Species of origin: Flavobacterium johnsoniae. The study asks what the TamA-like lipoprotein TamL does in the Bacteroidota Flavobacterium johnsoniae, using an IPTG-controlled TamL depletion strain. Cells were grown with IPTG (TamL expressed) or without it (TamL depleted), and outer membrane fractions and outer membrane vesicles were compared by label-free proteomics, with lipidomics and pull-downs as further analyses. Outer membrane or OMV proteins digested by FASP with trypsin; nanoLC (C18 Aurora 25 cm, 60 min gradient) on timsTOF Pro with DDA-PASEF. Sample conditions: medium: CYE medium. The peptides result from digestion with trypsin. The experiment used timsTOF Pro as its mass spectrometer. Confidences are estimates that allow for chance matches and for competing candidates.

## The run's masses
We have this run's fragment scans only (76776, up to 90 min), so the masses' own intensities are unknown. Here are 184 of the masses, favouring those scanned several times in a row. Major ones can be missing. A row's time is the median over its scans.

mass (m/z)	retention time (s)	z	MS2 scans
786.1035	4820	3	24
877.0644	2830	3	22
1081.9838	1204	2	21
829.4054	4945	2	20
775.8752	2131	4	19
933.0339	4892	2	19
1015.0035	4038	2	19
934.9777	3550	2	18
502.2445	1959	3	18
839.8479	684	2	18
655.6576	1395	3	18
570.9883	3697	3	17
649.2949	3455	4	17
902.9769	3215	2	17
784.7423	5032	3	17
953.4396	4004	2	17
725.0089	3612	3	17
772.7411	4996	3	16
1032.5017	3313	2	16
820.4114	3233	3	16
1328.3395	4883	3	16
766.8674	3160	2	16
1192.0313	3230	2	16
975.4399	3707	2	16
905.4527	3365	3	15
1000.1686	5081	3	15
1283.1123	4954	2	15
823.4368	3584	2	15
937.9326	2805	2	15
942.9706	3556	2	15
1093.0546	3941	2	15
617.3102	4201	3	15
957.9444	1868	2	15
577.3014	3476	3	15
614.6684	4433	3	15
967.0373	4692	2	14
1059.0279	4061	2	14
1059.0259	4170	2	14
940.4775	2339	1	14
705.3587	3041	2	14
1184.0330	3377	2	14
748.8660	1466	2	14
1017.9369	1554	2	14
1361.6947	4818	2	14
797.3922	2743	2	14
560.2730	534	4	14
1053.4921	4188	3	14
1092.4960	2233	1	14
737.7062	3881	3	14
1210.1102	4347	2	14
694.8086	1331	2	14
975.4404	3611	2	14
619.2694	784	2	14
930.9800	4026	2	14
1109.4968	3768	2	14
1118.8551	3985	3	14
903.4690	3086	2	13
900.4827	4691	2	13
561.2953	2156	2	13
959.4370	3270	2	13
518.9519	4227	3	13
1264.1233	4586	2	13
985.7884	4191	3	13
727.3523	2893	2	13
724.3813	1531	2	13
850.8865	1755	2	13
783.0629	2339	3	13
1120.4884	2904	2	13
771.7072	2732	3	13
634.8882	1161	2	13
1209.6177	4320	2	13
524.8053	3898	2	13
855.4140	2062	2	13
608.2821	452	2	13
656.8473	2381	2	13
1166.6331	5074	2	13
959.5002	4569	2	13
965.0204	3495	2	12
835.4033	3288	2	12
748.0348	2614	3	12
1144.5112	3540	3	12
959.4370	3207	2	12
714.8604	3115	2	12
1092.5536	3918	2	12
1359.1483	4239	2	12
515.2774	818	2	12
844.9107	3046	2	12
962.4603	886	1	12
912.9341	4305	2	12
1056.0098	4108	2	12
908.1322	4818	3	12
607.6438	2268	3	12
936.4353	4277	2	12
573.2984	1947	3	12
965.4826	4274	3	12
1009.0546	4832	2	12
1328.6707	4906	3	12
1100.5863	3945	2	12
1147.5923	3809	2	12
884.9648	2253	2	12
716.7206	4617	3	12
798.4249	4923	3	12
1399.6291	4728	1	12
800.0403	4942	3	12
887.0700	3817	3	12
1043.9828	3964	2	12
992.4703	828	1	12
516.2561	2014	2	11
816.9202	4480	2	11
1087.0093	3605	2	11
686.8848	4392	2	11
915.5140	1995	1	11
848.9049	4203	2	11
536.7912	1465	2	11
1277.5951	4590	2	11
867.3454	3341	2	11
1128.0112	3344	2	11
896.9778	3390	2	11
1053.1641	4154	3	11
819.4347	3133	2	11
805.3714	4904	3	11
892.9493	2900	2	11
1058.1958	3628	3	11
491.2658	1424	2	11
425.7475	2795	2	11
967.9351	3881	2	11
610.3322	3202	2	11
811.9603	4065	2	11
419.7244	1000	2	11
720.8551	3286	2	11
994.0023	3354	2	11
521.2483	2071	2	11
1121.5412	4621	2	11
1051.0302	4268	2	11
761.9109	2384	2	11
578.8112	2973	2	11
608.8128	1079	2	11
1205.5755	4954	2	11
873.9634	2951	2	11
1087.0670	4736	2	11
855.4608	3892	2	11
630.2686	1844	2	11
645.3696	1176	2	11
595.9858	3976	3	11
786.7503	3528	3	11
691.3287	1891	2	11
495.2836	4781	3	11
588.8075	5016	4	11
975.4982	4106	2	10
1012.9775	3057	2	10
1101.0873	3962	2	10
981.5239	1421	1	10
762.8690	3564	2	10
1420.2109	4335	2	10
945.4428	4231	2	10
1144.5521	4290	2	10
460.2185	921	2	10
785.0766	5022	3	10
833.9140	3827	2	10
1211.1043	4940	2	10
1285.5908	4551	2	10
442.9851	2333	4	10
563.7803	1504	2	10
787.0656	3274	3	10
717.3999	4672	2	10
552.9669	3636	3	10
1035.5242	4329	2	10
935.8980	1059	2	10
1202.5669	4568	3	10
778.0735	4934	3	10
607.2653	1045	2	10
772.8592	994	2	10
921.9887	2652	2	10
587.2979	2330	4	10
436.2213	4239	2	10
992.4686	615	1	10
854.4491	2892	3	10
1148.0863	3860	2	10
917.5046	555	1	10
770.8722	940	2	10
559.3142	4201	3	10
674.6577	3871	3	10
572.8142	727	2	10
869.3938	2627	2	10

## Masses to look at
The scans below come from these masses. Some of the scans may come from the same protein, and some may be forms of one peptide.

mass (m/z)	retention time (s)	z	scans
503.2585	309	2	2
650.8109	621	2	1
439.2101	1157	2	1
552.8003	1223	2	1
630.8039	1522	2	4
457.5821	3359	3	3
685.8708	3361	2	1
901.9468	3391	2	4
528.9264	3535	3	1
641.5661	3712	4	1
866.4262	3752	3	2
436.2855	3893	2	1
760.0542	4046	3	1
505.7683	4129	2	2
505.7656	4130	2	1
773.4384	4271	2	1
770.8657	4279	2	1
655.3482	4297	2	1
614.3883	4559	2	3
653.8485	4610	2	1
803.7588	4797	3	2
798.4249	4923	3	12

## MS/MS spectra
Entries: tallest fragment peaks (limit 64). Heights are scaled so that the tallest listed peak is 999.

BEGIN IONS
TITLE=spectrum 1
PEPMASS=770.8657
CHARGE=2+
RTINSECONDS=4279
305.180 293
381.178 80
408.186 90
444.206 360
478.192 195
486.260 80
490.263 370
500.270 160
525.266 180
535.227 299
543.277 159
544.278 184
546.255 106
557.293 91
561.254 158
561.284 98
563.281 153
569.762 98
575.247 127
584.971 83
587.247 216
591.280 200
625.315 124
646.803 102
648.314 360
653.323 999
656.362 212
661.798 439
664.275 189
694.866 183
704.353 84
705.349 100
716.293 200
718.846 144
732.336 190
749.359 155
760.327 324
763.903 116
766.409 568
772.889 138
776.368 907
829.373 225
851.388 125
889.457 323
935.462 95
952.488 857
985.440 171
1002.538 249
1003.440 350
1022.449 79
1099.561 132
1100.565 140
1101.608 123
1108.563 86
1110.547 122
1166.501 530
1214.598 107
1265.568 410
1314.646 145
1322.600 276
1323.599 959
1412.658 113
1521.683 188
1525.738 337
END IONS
Ions assigned: [(1166.501, "b10"), (661.798, "b12 2+"), (1265.568, "b11"), (1003.440, "b9"), (1322.600, "b12"), (829.373, "b7"), (587.247, "b5"), (716.293, "b6"), (625.315, "y6")]
Candidate peptides:
1. DKPMDELSSYVGIS: very high

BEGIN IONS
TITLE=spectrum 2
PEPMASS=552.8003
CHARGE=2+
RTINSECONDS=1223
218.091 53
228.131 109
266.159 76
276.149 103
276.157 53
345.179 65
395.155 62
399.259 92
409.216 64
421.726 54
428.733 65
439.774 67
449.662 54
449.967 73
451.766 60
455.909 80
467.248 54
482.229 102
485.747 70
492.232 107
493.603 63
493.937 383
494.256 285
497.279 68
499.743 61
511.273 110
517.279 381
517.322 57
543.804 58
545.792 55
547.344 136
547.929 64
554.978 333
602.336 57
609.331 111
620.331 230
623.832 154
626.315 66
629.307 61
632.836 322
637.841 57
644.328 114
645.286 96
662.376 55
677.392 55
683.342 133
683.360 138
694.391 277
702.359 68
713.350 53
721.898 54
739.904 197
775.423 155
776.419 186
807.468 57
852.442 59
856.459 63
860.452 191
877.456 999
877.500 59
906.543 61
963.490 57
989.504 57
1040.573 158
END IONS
Ions assigned: [(877.456, "y8"), (494.256, "y9-H2O 2+"), (860.452, "y8-NH3"), (776.419, "y7"), (547.344, "y5"), (228.131, "b2"), (645.286, "b6"), (543.804, "precursor-H2O 2+"), (662.376, "y6")]
Candidate peptides:
1. VQTNDSIISK: very high

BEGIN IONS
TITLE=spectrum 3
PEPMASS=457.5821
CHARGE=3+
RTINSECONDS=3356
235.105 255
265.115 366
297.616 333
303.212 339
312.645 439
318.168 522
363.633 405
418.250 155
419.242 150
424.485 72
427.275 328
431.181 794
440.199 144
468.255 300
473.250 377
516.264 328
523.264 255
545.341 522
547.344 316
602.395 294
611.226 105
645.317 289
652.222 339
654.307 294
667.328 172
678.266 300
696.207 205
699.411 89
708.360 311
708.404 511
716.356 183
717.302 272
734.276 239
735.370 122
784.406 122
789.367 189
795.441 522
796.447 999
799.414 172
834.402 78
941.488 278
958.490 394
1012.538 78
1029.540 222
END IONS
Ions assigned: [(545.341, "y4"), (795.441, "y6"), (708.404, "y5"), (958.490, "y7"), (303.212, "y2"), (645.317, "b6-H2O"), (941.488, "y7-NH3"), (1029.540, "y8")]
Candidate peptides:
1. LDLAYSYLERK: very high

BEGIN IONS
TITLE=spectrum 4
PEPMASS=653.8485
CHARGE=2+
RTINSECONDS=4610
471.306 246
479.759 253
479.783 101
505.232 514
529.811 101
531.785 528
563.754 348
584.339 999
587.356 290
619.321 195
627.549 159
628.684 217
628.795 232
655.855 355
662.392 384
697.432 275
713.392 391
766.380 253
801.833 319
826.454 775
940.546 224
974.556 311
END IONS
Ions assigned: [(584.339, "b5"), (826.454, "b7"), (505.232, "int EFLD"), (697.432, "b6")]
Candidate peptides:
1. LNKDLLEFLDS: high

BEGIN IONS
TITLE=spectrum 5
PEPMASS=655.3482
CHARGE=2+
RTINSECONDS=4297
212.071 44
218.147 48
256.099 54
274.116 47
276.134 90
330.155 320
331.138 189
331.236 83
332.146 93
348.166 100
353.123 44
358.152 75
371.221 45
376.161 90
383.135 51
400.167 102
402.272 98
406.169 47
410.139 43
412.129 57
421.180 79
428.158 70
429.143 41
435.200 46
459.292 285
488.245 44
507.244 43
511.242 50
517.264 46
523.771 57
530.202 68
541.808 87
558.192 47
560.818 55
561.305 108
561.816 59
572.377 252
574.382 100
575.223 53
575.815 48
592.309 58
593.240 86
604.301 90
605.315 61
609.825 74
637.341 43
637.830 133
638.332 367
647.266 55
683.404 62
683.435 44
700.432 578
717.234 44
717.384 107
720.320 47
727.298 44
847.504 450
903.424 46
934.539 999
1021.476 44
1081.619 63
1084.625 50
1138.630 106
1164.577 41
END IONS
Ions assigned: [(934.539, "y9"), (700.432, "y7"), (847.504, "y8"), (459.292, "y5"), (572.377, "y6"), (561.305, "y11-NH3 2+"), (1138.630, "y11"), (348.166, "a4"), (402.272, "y4"), (276.134, "int FQ"), (376.161, "b4"), (593.240, "b6-NH3"), (331.236, "y3"), (358.152, "b4-H2O"), (1081.619, "y10"), (683.404, "y7-NH3"), (560.818, "y11-H2O 2+"), (218.147, "y2"), (720.320, "b7-H2O")]
Candidate peptides:
1. GNGFSFQLGAIAK: very high

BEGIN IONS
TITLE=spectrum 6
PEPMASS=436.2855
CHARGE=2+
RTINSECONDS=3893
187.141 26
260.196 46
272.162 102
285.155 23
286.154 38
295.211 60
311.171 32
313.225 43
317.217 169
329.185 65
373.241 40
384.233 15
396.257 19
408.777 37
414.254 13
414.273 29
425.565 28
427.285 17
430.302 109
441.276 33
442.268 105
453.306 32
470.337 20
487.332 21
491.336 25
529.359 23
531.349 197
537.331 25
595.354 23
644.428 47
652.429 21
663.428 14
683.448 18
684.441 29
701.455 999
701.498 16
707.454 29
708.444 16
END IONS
Ions assigned: [(701.455, "y7"), (531.349, "y5"), (317.217, "y3"), (430.302, "y4"), (442.268, "b5"), (272.162, "int GLT"), (644.428, "y6"), (260.196, "y2"), (414.273, "a5"), (683.448, "y7-H2O")]
Candidate peptides:
1. GLGLTLGIK: low
2. GLGLTLGLK: low
The sequence fits with Ile and with Leu.

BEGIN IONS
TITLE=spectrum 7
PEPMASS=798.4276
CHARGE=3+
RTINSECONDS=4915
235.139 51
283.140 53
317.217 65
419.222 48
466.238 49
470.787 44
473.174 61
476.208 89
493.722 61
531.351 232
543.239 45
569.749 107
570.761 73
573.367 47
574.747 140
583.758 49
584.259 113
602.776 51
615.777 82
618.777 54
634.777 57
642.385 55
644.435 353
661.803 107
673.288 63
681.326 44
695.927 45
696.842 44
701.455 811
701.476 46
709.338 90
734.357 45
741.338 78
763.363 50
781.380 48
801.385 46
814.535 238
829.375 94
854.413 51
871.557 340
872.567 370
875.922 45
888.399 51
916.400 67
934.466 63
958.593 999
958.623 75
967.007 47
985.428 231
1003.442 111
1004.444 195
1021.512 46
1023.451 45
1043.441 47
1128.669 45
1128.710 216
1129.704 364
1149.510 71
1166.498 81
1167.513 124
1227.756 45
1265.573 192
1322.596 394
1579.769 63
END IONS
Ions assigned: [(958.593, "y10"), (701.455, "y7"), (1322.596, "b12"), (872.567, "y9 isotope"), (644.435, "y6"), (871.557, "y9"), (814.535, "y8"), (531.351, "y5"), (985.428, "b9-H2O"), (1128.710, "y12"), (1265.573, "b11"), (574.747, "b10-H2O 2+"), (1003.442, "b9"), (661.803, "b12 2+"), (829.375, "b7"), (709.338, "b13-H2O 2+"), (1166.498, "b10"), (916.400, "b8"), (317.217, "y3"), (673.288, "int PMDELS"), (473.174, "int PMDE"), (583.758, "b10 2+"), (801.385, "a7"), (695.927, "y14 2+"), (1227.756, "y13"), (470.787, "y10-H2O 2+")]
Candidate peptides:
1. DKPMDELSSYVGISGLGLTLGLK: low
2. DKPMDELSSYVGISGLGLTLGIK: low
The sequence fits with Ile and with Leu.

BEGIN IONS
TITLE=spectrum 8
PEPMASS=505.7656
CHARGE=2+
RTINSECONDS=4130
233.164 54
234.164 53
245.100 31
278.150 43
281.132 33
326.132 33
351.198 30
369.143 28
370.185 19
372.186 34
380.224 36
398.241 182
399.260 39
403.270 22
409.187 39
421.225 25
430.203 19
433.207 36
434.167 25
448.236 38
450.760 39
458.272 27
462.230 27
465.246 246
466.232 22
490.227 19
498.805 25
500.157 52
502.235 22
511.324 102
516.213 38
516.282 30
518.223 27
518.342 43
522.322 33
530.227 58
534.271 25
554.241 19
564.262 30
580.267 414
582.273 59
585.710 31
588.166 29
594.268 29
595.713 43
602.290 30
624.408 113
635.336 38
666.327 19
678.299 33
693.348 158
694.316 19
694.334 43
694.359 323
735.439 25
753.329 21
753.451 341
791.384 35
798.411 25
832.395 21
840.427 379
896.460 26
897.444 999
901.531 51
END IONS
Ions assigned: [(897.444, "y8"), (580.267, "y5"), (840.427, "y7"), (465.246, "y4"), (693.348, "y6"), (433.207, "int GFLD"), (351.198, "y3"), (434.167, "int DNFG"), (490.227, "int FLDN")]
Candidate peptides:
1. IGFLDNFGK: high

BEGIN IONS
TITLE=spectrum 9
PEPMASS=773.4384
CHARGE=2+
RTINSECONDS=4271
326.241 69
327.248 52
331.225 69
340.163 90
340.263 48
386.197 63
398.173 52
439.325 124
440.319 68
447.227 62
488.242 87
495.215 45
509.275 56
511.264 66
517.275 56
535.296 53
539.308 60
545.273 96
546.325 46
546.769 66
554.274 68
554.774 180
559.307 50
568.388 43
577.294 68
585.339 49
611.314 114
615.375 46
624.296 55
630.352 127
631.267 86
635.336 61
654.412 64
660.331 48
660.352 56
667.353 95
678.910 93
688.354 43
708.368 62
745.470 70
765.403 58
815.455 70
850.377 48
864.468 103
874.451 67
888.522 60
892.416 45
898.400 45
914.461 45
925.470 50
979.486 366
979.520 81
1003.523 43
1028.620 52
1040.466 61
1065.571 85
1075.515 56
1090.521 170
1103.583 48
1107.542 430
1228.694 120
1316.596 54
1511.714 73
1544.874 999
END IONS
Ions assigned: [(1107.542, "y10"), (979.486, "y9"), (1090.521, "y10-NH3"), (439.325, "b4"), (864.468, "y8"), (545.273, "y10-H2O 2+"), (667.353, "y12 2+"), (326.241, "b3"), (554.274, "y10 2+"), (546.325, "y5")]
Candidate peptides:
1. VLLLQN[+0.9840]GNFNTAIK: moderate

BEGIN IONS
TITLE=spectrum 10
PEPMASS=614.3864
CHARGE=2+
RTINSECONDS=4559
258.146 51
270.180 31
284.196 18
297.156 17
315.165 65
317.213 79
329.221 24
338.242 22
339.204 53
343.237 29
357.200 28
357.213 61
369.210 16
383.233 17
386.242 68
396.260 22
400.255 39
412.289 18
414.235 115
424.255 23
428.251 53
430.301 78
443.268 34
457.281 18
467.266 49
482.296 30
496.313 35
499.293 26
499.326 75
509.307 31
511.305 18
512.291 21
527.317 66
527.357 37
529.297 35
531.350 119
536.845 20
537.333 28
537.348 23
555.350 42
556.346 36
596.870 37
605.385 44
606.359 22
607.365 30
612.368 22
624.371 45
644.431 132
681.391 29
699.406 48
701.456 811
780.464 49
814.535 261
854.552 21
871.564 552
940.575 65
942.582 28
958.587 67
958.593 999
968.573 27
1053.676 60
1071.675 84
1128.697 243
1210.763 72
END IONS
Ions assigned: [(958.593, "y10"), (701.456, "y7"), (871.564, "y9"), (814.535, "y8"), (1128.697, "y12"), (644.431, "y6"), (531.350, "y5"), (414.235, "b5"), (1071.675, "y11"), (317.213, "y3"), (430.301, "y4"), (499.326, "a6"), (386.242, "a5"), (527.317, "b6"), (315.165, "int GISG"), (940.575, "y10-H2O"), (357.213, "b4"), (1053.676, "y11-H2O"), (339.204, "b4-H2O"), (258.146, "int GIS"), (780.464, "b9-H2O"), (605.385, "precursor-H2O 2+"), (556.346, "y12-NH3 2+"), (270.180, "b3"), (509.307, "b6-H2O"), (968.573, "b11"), (412.289, "y4-H2O"), (284.196, "int LGL")]
Candidate peptides:
1. VGISGLGLTLGIK: low
2. VGISGLGLTLGLK: low
The sequence fits with Ile and with Leu.

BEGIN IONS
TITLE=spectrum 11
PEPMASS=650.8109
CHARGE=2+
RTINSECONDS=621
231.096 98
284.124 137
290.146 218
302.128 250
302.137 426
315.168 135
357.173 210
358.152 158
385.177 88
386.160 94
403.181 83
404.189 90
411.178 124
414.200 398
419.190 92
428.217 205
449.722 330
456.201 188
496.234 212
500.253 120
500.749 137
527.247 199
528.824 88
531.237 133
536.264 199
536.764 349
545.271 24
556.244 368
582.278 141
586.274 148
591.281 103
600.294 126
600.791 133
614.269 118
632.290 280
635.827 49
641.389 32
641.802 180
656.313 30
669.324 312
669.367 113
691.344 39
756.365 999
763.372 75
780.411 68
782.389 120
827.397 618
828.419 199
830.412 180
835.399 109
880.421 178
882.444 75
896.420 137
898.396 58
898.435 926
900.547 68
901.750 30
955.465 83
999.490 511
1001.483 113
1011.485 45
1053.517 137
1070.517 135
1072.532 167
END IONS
Ions assigned: [(756.365, "y6"), (898.435, "y8"), (827.397, "y7"), (999.490, "y9"), (302.137, "b3"), (414.200, "y7 2+"), (556.244, "y4"), (449.722, "y8 2+"), (669.324, "y5"), (632.290, "b7"), (290.146, "y2"), (527.247, "b6-H2O"), (456.201, "b5-H2O"), (641.802, "precursor-H2O 2+"), (880.421, "y8-H2O"), (284.124, "b3-H2O"), (1053.517, "y10-NH3"), (315.168, "int ATAA"), (1070.517, "y10"), (600.791, "y11 2+ isotope"), (600.294, "y11 2+"), (500.253, "y9 2+"), (614.269, "b7-H2O"), (591.281, "y11-H2O 2+"), (231.096, "b2"), (419.190, "y3"), (385.177, "b4-H2O"), (403.181, "b4"), (882.444, "b9"), (1011.485, "b10")]
Candidate peptides:
1. TEATAASIHEDR: very high

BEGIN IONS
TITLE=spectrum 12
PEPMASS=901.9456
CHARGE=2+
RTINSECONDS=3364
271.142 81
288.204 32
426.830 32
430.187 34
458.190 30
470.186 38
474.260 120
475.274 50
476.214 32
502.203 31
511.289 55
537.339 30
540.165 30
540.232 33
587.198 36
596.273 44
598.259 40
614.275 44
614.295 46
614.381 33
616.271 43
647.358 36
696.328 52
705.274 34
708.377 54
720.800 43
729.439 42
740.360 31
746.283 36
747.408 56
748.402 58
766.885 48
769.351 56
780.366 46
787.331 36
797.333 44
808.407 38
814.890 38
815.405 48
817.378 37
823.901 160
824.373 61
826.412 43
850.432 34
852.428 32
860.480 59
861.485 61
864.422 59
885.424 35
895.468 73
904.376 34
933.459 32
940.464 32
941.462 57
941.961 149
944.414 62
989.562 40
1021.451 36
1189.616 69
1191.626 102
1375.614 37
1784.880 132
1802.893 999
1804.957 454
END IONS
Ions assigned: [(1802.893, "precursor"), (823.901, "y15 2+"), (474.260, "y4"), (271.142, "b3"), (1189.616, "y11"), (861.485, "y8 isotope"), (860.480, "y8"), (864.422, "y16-H2O 2+"), (747.408, "y7"), (766.885, "y14 2+"), (815.405, "y15-NH3 2+"), (596.273, "b6-H2O"), (614.275, "b6"), (797.333, "b8-H2O"), (814.890, "y15-H2O 2+"), (288.204, "y2")]
Candidate peptides:
1. GVNN[+0.9840]DISNQLTTAGELR: moderate

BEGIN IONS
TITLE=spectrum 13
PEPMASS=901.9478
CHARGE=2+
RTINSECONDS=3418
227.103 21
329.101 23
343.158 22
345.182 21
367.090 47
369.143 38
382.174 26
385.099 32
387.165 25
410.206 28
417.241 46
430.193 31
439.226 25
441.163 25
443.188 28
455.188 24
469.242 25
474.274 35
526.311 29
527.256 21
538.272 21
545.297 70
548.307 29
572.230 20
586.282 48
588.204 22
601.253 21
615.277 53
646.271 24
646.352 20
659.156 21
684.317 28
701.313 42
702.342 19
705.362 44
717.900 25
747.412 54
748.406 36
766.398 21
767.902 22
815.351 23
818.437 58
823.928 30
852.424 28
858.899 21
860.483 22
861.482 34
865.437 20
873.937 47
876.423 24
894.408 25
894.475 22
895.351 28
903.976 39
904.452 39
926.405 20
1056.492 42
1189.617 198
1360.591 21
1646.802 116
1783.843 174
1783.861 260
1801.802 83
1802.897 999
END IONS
Ions assigned: [(1802.897, "precursor"), (1189.617, "y11"), (1646.802, "y15"), (545.297, "y5"), (747.412, "y7"), (417.241, "y3"), (1056.492, "b10"), (701.313, "b7"), (369.143, "b4-NH3"), (474.274, "y4"), (430.193, "int NDIS"), (815.351, "b8"), (860.483, "y8"), (766.398, "y14 2+"), (646.352, "y6")]
Candidate peptides:
1. GVN[+0.9840]NDISNQLTTAGELR: low
2. GVNN[+0.9840]DISNQLTTAGELR: low
Same sequence; the site is what is uncertain.

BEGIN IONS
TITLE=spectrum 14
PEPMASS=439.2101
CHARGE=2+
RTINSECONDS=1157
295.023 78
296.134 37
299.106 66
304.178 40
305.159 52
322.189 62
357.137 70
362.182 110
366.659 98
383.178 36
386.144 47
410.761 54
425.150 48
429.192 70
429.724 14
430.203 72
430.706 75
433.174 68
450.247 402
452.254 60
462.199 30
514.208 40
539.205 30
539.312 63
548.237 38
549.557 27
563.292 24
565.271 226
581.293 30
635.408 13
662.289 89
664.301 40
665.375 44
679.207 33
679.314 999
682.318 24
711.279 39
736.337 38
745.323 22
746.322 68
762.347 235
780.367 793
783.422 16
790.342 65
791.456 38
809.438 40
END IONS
Ions assigned: [(679.314, "y6"), (780.367, "y7"), (450.247, "y4"), (762.347, "y7-H2O"), (565.271, "y5"), (362.182, "y3-NH3"), (662.289, "y6-NH3"), (430.706, "precursor-NH3 2+"), (430.203, "precursor-H2O 2+"), (322.189, "y2"), (305.159, "y2-NH3"), (304.178, "y2-H2O"), (548.237, "y5-NH3"), (539.205, "b6-NH3")]
Candidate peptides:
1. PTNDAGFR: very high

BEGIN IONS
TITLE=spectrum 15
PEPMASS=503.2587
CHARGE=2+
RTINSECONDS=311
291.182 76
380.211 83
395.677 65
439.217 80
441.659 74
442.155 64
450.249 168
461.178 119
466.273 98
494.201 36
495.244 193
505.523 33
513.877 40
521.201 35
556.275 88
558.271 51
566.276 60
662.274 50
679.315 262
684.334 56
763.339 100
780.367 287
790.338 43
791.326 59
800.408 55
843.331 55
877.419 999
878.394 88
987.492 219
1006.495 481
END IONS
Relative to scan 14, the neutral mass is about 128.10 Da heavier. Recurring here: scan 14's y4, y6 and y7.
Ions assigned: [(877.419, "y8"), (780.367, "y7"), (679.315, "y6"), (450.249, "y4"), (763.339, "y7-NH3"), (556.275, "b5"), (439.217, "y8 2+"), (684.334, "b7")]
Candidate peptides:
1. KPTNDAGFR: very high

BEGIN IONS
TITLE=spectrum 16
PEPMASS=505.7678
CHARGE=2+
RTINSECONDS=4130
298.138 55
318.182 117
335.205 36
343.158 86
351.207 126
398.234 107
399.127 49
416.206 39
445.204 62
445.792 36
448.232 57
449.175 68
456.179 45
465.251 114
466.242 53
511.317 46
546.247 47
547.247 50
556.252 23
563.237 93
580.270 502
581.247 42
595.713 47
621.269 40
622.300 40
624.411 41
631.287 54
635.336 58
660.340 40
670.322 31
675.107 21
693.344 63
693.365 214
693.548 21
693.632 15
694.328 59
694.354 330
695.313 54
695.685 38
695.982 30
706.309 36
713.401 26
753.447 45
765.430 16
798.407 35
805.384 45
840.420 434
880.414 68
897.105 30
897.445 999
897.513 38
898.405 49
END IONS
The same precursor as scan 8 and at about the same time. Shared peaks include that scan's y3, y4, y5, y7 and y8.
Ions assigned: [(897.445, "y8"), (580.270, "y5"), (840.420, "y7"), (693.365, "y6"), (351.207, "y3"), (318.182, "b3"), (465.251, "y4"), (563.237, "y5-NH3"), (880.414, "y8-NH3"), (660.340, "b6")]
Candidate peptides:
1. IGFLDNFGK: very high

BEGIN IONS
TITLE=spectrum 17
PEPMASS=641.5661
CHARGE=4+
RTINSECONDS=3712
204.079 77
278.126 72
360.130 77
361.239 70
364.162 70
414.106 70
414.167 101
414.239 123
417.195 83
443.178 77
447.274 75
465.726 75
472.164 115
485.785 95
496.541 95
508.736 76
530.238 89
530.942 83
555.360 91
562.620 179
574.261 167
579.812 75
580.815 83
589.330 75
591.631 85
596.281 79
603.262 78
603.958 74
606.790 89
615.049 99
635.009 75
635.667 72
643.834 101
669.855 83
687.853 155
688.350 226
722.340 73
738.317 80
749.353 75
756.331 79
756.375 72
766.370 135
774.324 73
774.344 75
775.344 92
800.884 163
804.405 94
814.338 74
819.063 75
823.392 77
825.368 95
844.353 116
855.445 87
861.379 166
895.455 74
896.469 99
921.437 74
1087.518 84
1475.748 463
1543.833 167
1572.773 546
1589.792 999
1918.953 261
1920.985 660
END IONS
Ions assigned: [(1589.792, "y13"), (1572.773, "y13-NH3"), (1475.748, "y12"), (1918.953, "y16"), (688.350, "y11 2+ isotope"), (574.261, "b5"), (861.379, "b8"), (687.853, "y11 2+"), (414.239, "b4"), (844.353, "b8-NH3"), (855.445, "y7"), (756.331, "b7-H2O"), (579.812, "y9 2+"), (774.344, "b7"), (895.455, "y15 2+"), (361.239, "y3")]
Candidate peptides:
1. ATLQC[+57.0215]AESLNTTDFRDELHTIK: very high

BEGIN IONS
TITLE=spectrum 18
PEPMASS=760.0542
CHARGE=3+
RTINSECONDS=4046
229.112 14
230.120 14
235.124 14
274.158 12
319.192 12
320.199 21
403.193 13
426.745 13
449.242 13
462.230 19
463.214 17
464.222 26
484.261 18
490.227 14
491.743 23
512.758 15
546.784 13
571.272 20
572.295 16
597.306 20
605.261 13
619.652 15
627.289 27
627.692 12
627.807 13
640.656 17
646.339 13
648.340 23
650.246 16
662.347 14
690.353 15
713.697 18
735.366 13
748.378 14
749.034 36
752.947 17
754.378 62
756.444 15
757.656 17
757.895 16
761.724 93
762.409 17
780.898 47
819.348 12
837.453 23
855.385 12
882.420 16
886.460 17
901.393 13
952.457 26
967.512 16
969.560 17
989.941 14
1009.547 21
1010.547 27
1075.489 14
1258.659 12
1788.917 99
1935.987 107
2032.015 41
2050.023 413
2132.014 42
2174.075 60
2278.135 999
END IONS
Ions assigned: [(2278.135, "precursor"), (2050.023, "y17"), (1935.987, "y16"), (1788.917, "y15"), (754.378, "precursor-NH3 3+"), (780.898, "y13 2+"), (2132.014, "b18"), (2032.015, "y17-H2O"), (837.453, "y14 2+"), (648.340, "y11 2+"), (484.261, "y8 2+"), (886.460, "y15-NH3 2+"), (967.512, "y8"), (490.227, "b4"), (426.745, "y7 2+"), (605.261, "b5"), (319.192, "y3"), (855.385, "b7")]
Candidate peptides:
1. DLNFDIHQLNTDKYIETAK: very high

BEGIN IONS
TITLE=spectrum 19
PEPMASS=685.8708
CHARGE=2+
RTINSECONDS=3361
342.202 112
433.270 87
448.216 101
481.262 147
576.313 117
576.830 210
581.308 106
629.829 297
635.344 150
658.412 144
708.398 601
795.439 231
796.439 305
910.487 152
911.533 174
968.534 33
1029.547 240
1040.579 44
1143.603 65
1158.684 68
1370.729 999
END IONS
Same neutral mass as scan 3, at another charge and at about the same time. Recurring here: that scan's y5, y6 and y8.
Ions assigned: [(1370.729, "precursor"), (708.398, "y5"), (1029.547, "y8"), (795.439, "y6"), (576.313, "b5"), (342.202, "b3")]
Candidate peptides:
1. LDLAYSYLERK: high

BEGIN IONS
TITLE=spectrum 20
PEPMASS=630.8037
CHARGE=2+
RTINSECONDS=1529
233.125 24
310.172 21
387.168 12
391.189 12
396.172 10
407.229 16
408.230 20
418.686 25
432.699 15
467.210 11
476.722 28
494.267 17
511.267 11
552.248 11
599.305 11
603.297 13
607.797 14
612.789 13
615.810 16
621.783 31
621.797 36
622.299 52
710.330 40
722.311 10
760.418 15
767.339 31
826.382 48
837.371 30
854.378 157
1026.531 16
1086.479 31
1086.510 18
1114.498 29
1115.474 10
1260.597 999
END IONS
Ions assigned: [(1260.597, "precursor"), (854.378, "b8"), (622.299, "precursor-NH3 2+"), (826.382, "a8"), (710.330, "b6"), (621.797, "precursor-H2O 2+"), (767.339, "b7"), (1114.498, "b10"), (418.686, "b8-H2O 2+"), (310.172, "y2"), (494.267, "y4"), (407.229, "y3"), (467.210, "b9-H2O 2+")]
Candidate peptides:
1. GGYRFEGSPYK: very high

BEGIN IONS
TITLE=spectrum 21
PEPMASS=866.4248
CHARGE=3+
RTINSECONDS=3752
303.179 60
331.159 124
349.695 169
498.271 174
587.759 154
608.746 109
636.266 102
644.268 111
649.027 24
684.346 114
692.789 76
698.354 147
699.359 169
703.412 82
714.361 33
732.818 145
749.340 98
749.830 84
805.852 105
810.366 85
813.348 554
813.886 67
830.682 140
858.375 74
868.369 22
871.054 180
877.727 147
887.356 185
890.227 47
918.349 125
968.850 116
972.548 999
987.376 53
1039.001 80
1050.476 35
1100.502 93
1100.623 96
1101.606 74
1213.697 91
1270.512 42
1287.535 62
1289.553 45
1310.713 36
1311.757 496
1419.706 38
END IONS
Ions assigned: [(972.548, "y9"), (813.348, "b14 2+"), (644.268, "b11 2+"), (749.340, "b13 2+"), (1100.623, "y10"), (1213.697, "y11"), (703.412, "y6"), (692.789, "b12 2+"), (1287.535, "b11"), (303.179, "a3"), (1270.512, "b11-NH3")]
Candidate peptides:
1. RSSSFYEDNSNPLQPTATISNLR: low

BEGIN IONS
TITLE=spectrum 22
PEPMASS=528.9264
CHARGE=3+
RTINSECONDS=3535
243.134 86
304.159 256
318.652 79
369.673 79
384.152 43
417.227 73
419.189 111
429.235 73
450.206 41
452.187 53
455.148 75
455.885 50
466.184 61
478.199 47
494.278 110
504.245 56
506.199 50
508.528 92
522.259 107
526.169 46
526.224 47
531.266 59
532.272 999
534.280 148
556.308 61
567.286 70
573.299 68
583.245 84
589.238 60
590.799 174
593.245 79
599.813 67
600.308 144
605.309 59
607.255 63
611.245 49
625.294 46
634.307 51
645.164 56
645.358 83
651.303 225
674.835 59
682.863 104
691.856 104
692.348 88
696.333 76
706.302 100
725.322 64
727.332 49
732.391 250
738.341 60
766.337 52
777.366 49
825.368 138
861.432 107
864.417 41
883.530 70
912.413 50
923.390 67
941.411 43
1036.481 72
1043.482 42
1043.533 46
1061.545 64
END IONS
Ions assigned: [(532.272, "y4"), (304.159, "y2"), (732.391, "y6"), (590.799, "y10-H2O 2+"), (419.189, "y3"), (861.432, "y7"), (691.856, "y12 2+"), (706.302, "b7-H2O"), (243.134, "int LE"), (583.245, "a6"), (645.358, "y5"), (429.235, "int SIID"), (599.813, "y10 2+"), (1061.545, "y9"), (634.307, "y11-H2O 2+"), (506.199, "b5-H2O"), (611.245, "b6"), (1043.533, "y9-H2O")]
Candidate peptides:
1. DSPSHSLESIIDER: high

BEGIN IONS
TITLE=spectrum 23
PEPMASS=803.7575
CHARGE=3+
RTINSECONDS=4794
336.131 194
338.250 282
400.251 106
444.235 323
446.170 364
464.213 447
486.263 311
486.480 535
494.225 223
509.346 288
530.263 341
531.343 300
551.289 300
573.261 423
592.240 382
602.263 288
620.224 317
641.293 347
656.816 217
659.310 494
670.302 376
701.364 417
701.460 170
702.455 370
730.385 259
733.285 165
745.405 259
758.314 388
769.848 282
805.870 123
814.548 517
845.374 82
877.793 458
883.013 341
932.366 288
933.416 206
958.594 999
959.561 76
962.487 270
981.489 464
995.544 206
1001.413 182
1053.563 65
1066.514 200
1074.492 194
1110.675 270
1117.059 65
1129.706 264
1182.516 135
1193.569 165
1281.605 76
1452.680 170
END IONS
Ions assigned: [(958.594, "y10"), (814.548, "y8"), (981.489, "b19-H2O 2+"), (641.293, "b11 2+"), (531.343, "y5"), (769.848, "b14 2+"), (1110.675, "y12-H2O"), (1066.514, "b21-H2O 2+"), (1001.413, "b9-H2O"), (701.460, "y7"), (1182.516, "b10"), (845.374, "b7")]
Candidate peptides:
1. DKPM[+15.9949]DELSSYVGISGLGLTLGLK: low
2. DKPM[+15.9949]DELSSYVGISGLGLTLGIK: low
The sequence fits with Ile and with Leu.

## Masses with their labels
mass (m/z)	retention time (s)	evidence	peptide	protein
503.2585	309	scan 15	KPTNDAGFR	Membrane protein involved in aromatic hydrocarbon degradation (A5FA29)
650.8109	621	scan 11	TEATAASIHEDR	Peptidase family S33 (A5FHV0)
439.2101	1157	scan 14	PTNDAGFR	Membrane protein involved in aromatic hydrocarbon degradation (A5FA29)
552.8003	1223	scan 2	VQTNDSIISK	LETM1-like protein (A0A1M6XAK3)
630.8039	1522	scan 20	GGYRFEGSPYK	Membrane protein involved in aromatic hydrocarbon degradation (A5FA29)
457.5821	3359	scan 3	LDLAYSYLERK	Membrane protein involved in aromatic hydrocarbon degradation (A5FA29)
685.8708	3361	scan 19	LDLAYSYLERK	Membrane protein involved in aromatic hydrocarbon degradation (A5FA29)
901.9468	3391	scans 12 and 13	GVNN[+0.9840]DISNQLTTAGELR (uncertain)	Membrane protein involved in aromatic hydrocarbon degradation (A5FA29), if the peptide is right
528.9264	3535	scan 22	DSPSHSLESIIDER	LETM1-like protein (A0A1M6XAK3)
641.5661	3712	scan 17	ATLQC[+57.0215]AESLNTTDFRDELHTIK	Peptidase family S33 (A5FHV0)
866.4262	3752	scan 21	RSSSFYEDNSNPLQPTATISNLR (uncertain)	Membrane protein involved in aromatic hydrocarbon degradation (A5FA29), if the peptide is right
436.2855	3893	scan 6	GLGLTLGIK (I or L uncertain)	Outer membrane protein beta-barrel domain-containing protein (A5FKD0)
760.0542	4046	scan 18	DLNFDIHQLNTDKYIETAK	Peptidase family S33 (A5FHV0)
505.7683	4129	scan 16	IGFLDNFGK	Peptidase family S33 (A5FHV0)
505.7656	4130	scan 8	IGFLDNFGK	Peptidase family S33 (A5FHV0)
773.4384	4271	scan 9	VLLLQN[+0.9840]GNFNTAIK (uncertain)	Type 9 secretion system plug protein N-terminal domain-containing protein (A0A1M5FX00), if the peptide is right
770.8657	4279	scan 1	DKPMDELSSYVGIS	Outer membrane protein beta-barrel domain-containing protein (A5FKD0)
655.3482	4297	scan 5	GNGFSFQLGAIAK	Membrane protein involved in aromatic hydrocarbon degradation (A5FA29)
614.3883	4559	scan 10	VGISGLGLTLGIK (I or L uncertain)	Outer membrane protein beta-barrel domain-containing protein (A5FKD0)
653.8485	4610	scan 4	LNKDLLEFLDS	Peptidase family S33 (A5FHV0)
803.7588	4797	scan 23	DKPM[+15.9949]DELSSYVGISGLGLTLGLK (I or L uncertain)	Outer membrane protein beta-barrel domain-containing protein (A5FKD0)
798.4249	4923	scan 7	DKPMDELSSYVGISGLGLTLGLK (I or L uncertain)	Outer membrane protein beta-barrel domain-containing protein (A5FKD0)

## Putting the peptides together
- Scans 1, 6, 7, 10 and 23: 4 peptides of Outer membrane protein beta-barrel domain-containing protein (Fjoh_1311, A5FKD0). These scans cover residues 283-305 of its 308 residues.
- Scans 2 and 22: 2 peptides of LETM1-like protein (SAMN05444388_102318, A0A1M6XAK3). These scans cover residues 115-138 of its 400 residues.
- Scans 3, 5, 13, 14, 15, 19 and 20: 6 peptides of Membrane protein involved in aromatic hydrocarbon degradation (Fjoh_4941, A5FA29). These scans cover residues 284-296, 387-412, 426-436 and 460-470 of its 501 residues. Scans 12 and 21 may belong here too.
- Scans 4, 8, 11, 16, 17 and 18: 5 peptides of Peptidase family S33 (Fjoh_2195, A5FHV0). These scans cover residues 14-32, 165-185, 216-237 and 287-297 of its 297 residues.